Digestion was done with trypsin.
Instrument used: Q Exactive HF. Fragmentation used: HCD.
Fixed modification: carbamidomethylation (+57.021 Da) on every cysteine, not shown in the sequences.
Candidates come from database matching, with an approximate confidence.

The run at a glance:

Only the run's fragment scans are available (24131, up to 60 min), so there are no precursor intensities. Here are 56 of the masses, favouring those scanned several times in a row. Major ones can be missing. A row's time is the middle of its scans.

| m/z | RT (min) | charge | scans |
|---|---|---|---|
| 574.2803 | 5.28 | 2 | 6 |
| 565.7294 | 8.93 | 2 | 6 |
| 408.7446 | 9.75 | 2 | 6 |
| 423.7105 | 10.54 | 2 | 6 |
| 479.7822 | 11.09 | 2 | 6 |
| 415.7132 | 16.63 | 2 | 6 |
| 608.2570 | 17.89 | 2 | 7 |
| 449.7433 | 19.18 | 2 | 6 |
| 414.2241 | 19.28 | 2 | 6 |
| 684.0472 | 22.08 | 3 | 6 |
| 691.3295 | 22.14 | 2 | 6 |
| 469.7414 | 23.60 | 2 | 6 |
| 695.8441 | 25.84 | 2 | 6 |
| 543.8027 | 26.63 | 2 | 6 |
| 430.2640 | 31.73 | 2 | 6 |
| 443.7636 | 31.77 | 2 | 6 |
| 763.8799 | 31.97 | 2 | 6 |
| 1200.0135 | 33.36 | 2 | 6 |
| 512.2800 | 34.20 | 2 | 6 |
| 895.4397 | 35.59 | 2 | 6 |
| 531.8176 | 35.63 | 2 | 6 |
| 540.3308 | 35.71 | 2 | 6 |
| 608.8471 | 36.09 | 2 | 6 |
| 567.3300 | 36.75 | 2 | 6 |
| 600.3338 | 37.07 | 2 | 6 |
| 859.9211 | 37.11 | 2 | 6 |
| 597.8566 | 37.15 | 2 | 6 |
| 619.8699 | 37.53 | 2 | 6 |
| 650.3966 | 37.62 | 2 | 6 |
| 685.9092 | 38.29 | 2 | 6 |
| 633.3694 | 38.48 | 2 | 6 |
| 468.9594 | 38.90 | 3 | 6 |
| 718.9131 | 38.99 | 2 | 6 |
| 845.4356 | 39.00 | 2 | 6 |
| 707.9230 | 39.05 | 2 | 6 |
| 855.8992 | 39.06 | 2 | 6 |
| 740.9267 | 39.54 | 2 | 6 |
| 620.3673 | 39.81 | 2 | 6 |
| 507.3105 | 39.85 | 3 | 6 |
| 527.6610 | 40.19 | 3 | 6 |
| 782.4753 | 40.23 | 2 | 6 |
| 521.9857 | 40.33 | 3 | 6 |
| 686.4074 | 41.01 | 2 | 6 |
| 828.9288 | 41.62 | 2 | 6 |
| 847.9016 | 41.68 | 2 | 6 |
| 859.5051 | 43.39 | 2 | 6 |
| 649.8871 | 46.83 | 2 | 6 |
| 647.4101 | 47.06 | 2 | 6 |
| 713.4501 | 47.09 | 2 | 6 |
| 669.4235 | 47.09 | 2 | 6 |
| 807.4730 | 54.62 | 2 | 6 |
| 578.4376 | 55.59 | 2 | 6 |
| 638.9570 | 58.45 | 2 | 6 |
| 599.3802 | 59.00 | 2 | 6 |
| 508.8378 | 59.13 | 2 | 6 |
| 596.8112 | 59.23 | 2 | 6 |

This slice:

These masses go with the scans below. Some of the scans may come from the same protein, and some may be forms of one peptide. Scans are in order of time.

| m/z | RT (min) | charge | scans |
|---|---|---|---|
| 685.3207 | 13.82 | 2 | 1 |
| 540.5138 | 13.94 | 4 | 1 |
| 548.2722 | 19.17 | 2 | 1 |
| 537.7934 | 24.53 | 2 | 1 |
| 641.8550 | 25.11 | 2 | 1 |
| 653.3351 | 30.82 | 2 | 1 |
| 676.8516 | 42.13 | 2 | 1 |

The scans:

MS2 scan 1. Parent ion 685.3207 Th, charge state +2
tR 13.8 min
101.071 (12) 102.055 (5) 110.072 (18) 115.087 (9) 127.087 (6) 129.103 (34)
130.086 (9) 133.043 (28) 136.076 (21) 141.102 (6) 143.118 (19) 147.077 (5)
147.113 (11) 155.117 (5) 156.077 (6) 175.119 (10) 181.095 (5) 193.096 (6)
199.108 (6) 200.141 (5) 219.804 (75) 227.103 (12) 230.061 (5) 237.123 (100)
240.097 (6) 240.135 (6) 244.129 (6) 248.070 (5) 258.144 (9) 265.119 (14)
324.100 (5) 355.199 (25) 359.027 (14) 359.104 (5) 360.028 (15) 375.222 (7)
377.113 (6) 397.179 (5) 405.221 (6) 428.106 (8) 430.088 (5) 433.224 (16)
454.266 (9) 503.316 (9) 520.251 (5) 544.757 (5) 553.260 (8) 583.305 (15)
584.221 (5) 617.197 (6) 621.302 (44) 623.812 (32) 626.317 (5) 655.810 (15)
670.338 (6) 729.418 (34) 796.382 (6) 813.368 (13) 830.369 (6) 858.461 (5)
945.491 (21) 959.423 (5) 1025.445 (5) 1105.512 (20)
Likeliest peptide: not identified

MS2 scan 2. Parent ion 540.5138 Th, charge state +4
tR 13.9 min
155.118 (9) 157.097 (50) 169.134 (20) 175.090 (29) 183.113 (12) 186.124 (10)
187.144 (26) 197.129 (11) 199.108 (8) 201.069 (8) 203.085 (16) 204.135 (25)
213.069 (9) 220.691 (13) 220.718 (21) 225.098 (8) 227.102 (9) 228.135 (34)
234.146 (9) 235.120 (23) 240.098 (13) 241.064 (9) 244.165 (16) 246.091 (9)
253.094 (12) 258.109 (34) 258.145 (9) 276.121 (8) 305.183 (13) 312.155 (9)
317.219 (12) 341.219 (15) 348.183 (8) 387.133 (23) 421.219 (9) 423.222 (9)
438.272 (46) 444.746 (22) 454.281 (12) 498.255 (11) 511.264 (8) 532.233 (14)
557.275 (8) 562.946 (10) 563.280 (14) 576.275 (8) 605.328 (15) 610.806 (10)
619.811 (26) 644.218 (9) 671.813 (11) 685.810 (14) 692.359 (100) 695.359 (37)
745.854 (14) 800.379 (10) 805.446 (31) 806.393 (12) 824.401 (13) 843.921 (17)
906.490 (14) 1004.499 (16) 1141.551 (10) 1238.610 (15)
Likeliest peptide: GVAMNPVDHPHGGGE[Methyl]GRTSGGR
Confidence: speculative, 20%
Other candidates: GVAMNPVDHPHGGGEGR[Methyl]TSGGR (speculative, 15%)
The fragments leave the site open.
Explained peaks for the leading candidate: 1004.499 y(11) | 1141.551 y(12) | 1238.610 y(13) | 619.811 y(13)^2 | 745.854 y(15)^2 | 843.921 y(17)^2 | 562.946 y(17)^3 | 157.097 b(2) | 228.135 b(3) | 610.806 y(13)-H2O^2 | 563.280 y(17)^3 M+1

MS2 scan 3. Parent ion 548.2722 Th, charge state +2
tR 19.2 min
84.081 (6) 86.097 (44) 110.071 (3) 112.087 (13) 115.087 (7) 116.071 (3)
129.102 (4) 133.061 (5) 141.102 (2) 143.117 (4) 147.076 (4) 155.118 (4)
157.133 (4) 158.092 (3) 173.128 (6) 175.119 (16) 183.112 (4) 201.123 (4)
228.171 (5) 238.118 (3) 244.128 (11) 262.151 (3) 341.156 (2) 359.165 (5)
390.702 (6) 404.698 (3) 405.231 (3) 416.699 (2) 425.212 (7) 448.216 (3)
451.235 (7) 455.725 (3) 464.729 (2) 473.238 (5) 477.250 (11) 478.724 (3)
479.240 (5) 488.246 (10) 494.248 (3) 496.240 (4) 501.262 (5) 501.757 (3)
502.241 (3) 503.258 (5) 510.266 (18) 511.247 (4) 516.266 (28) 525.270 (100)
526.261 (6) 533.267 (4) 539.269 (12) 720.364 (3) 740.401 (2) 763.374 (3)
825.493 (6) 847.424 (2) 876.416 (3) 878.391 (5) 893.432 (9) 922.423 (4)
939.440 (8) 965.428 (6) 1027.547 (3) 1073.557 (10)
Likeliest peptide: not identified

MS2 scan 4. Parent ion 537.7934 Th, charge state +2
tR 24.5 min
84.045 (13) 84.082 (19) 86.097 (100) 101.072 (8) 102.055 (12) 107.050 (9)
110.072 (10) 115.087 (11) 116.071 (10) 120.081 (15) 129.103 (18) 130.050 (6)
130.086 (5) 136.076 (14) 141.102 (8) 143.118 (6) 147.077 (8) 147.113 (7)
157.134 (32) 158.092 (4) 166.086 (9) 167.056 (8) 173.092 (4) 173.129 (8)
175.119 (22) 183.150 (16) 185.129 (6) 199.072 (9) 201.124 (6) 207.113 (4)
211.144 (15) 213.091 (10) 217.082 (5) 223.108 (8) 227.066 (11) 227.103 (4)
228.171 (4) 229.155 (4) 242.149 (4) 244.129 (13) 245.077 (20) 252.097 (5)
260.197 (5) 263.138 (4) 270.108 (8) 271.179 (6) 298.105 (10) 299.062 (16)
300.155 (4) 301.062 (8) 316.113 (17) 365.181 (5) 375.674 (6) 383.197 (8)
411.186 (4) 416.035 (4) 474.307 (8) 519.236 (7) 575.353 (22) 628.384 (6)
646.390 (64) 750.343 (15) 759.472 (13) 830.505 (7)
Likeliest peptide: EDALASISRL
Confidence: speculative, 35%
Other candidates: EDAALSISRL (speculative, 5%)
The order of two neighbouring residues is in doubt.
Explained peaks for the leading candidate: 575.353 y(5) | 646.390 y(6) | 759.472 y(7) | 830.505 y(8) | 245.077 b(2) | 316.113 b(3) | 271.179 y(2)-NH3 | 628.384 y(6)-H2O | 227.066 b(2)-H2O | 298.105 b(3)-H2O | 411.186 b(4)-H2O | 102.055 a(1) | 217.082 a(2) | 300.155 internal DAL | 84.045 E-H2O immonium | 86.097 L/I immonium

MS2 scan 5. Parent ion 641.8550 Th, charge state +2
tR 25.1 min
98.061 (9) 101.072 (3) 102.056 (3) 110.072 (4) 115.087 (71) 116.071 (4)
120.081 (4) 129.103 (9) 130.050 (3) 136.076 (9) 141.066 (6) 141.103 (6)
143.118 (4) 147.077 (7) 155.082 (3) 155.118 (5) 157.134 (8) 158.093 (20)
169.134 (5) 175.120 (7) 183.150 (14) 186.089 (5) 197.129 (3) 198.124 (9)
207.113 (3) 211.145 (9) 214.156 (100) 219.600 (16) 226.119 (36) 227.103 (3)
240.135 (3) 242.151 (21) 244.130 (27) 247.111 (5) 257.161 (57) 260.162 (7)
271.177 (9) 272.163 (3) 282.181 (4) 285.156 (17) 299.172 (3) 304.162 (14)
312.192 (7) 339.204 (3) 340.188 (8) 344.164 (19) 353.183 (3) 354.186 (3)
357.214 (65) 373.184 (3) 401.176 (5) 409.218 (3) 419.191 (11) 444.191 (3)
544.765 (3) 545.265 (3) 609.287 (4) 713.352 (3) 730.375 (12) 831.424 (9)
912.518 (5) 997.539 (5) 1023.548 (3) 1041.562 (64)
Likeliest peptide: unassigned

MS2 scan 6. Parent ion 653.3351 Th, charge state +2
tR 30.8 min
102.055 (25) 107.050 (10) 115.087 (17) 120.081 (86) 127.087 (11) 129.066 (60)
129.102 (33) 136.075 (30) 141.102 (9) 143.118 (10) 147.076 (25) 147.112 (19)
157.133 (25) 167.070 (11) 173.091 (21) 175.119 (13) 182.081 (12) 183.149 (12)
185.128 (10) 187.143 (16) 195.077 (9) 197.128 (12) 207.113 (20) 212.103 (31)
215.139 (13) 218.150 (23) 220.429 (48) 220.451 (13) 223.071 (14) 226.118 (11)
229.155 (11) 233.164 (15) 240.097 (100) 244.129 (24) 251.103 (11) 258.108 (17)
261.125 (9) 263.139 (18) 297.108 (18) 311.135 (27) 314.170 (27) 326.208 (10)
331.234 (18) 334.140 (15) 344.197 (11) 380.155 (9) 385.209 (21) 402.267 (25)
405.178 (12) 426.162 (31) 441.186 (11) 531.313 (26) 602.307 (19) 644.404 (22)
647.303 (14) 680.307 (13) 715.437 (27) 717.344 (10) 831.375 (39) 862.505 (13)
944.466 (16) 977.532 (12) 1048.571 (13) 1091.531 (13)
Likeliest peptide: EQADFAIEALAK
Confidence: good, 90%
Explained peaks: 147.112 y(1) | 218.150 y(2) | 331.234 y(3) | 402.267 y(4) | 531.313 y(5) | 644.404 y(6) | 715.437 y(7) | 862.505 y(8) | 977.532 y(9) | 1048.571 y(10) | 258.108 b(2) | 129.102 y(1)-H2O | 240.097 b(2)-H2O | 311.135 b(3)-H2O | 426.162 b(4)-H2O | 102.055 a(1) | 314.170 internal AIE | 334.140 internal ADF | 385.209 internal AIEA | 405.178 internal ADFA | 120.081 F immonium

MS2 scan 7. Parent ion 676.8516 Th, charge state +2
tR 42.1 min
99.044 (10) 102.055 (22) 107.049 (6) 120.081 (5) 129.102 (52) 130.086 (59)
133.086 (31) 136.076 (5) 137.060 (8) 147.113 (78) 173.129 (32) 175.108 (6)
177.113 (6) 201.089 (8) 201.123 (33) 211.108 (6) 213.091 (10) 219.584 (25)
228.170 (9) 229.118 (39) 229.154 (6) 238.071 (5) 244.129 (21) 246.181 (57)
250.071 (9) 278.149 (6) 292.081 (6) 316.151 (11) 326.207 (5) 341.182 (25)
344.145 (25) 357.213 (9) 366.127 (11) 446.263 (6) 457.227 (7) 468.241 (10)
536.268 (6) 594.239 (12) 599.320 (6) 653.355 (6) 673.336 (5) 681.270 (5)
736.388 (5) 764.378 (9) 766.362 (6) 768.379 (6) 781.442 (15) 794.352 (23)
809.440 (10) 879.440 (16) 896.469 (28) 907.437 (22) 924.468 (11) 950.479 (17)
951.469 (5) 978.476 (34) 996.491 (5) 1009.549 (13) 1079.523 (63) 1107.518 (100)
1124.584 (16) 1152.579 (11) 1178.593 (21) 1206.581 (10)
Likeliest peptide: SLDLDSIIAEVR + a sodium ion in place of a proton (+21.982 Da) (site open)
Confidence: good, 90%
Explained peaks: 924.468 y(8) | 1152.579 y(10) | 201.123 b(2) | 316.151 b(3) | 766.362 b(7) | 879.440 b(8) | 950.479 b(9) | 1079.523 b(10) | 1178.593 b(11) | 173.129 a(2) | 366.127 internal DLD[Cation:Na] | 102.055 E immonium

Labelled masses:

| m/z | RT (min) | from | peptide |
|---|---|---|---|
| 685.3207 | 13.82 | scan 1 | unlabelled |
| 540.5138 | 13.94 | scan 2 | GVAMNPVDHPHGGGE[Methyl]GRTSGGR (only a guess) |
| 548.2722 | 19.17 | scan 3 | unlabelled |
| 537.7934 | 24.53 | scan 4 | EDALASISRL (only a guess) |
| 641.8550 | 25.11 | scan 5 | unlabelled |
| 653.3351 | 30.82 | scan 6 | EQADFAIEALAK |
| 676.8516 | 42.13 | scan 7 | SLDLDSIIAEVR and a sodium ion in place of a proton (+21.982 Da), position not fixed by the fragments |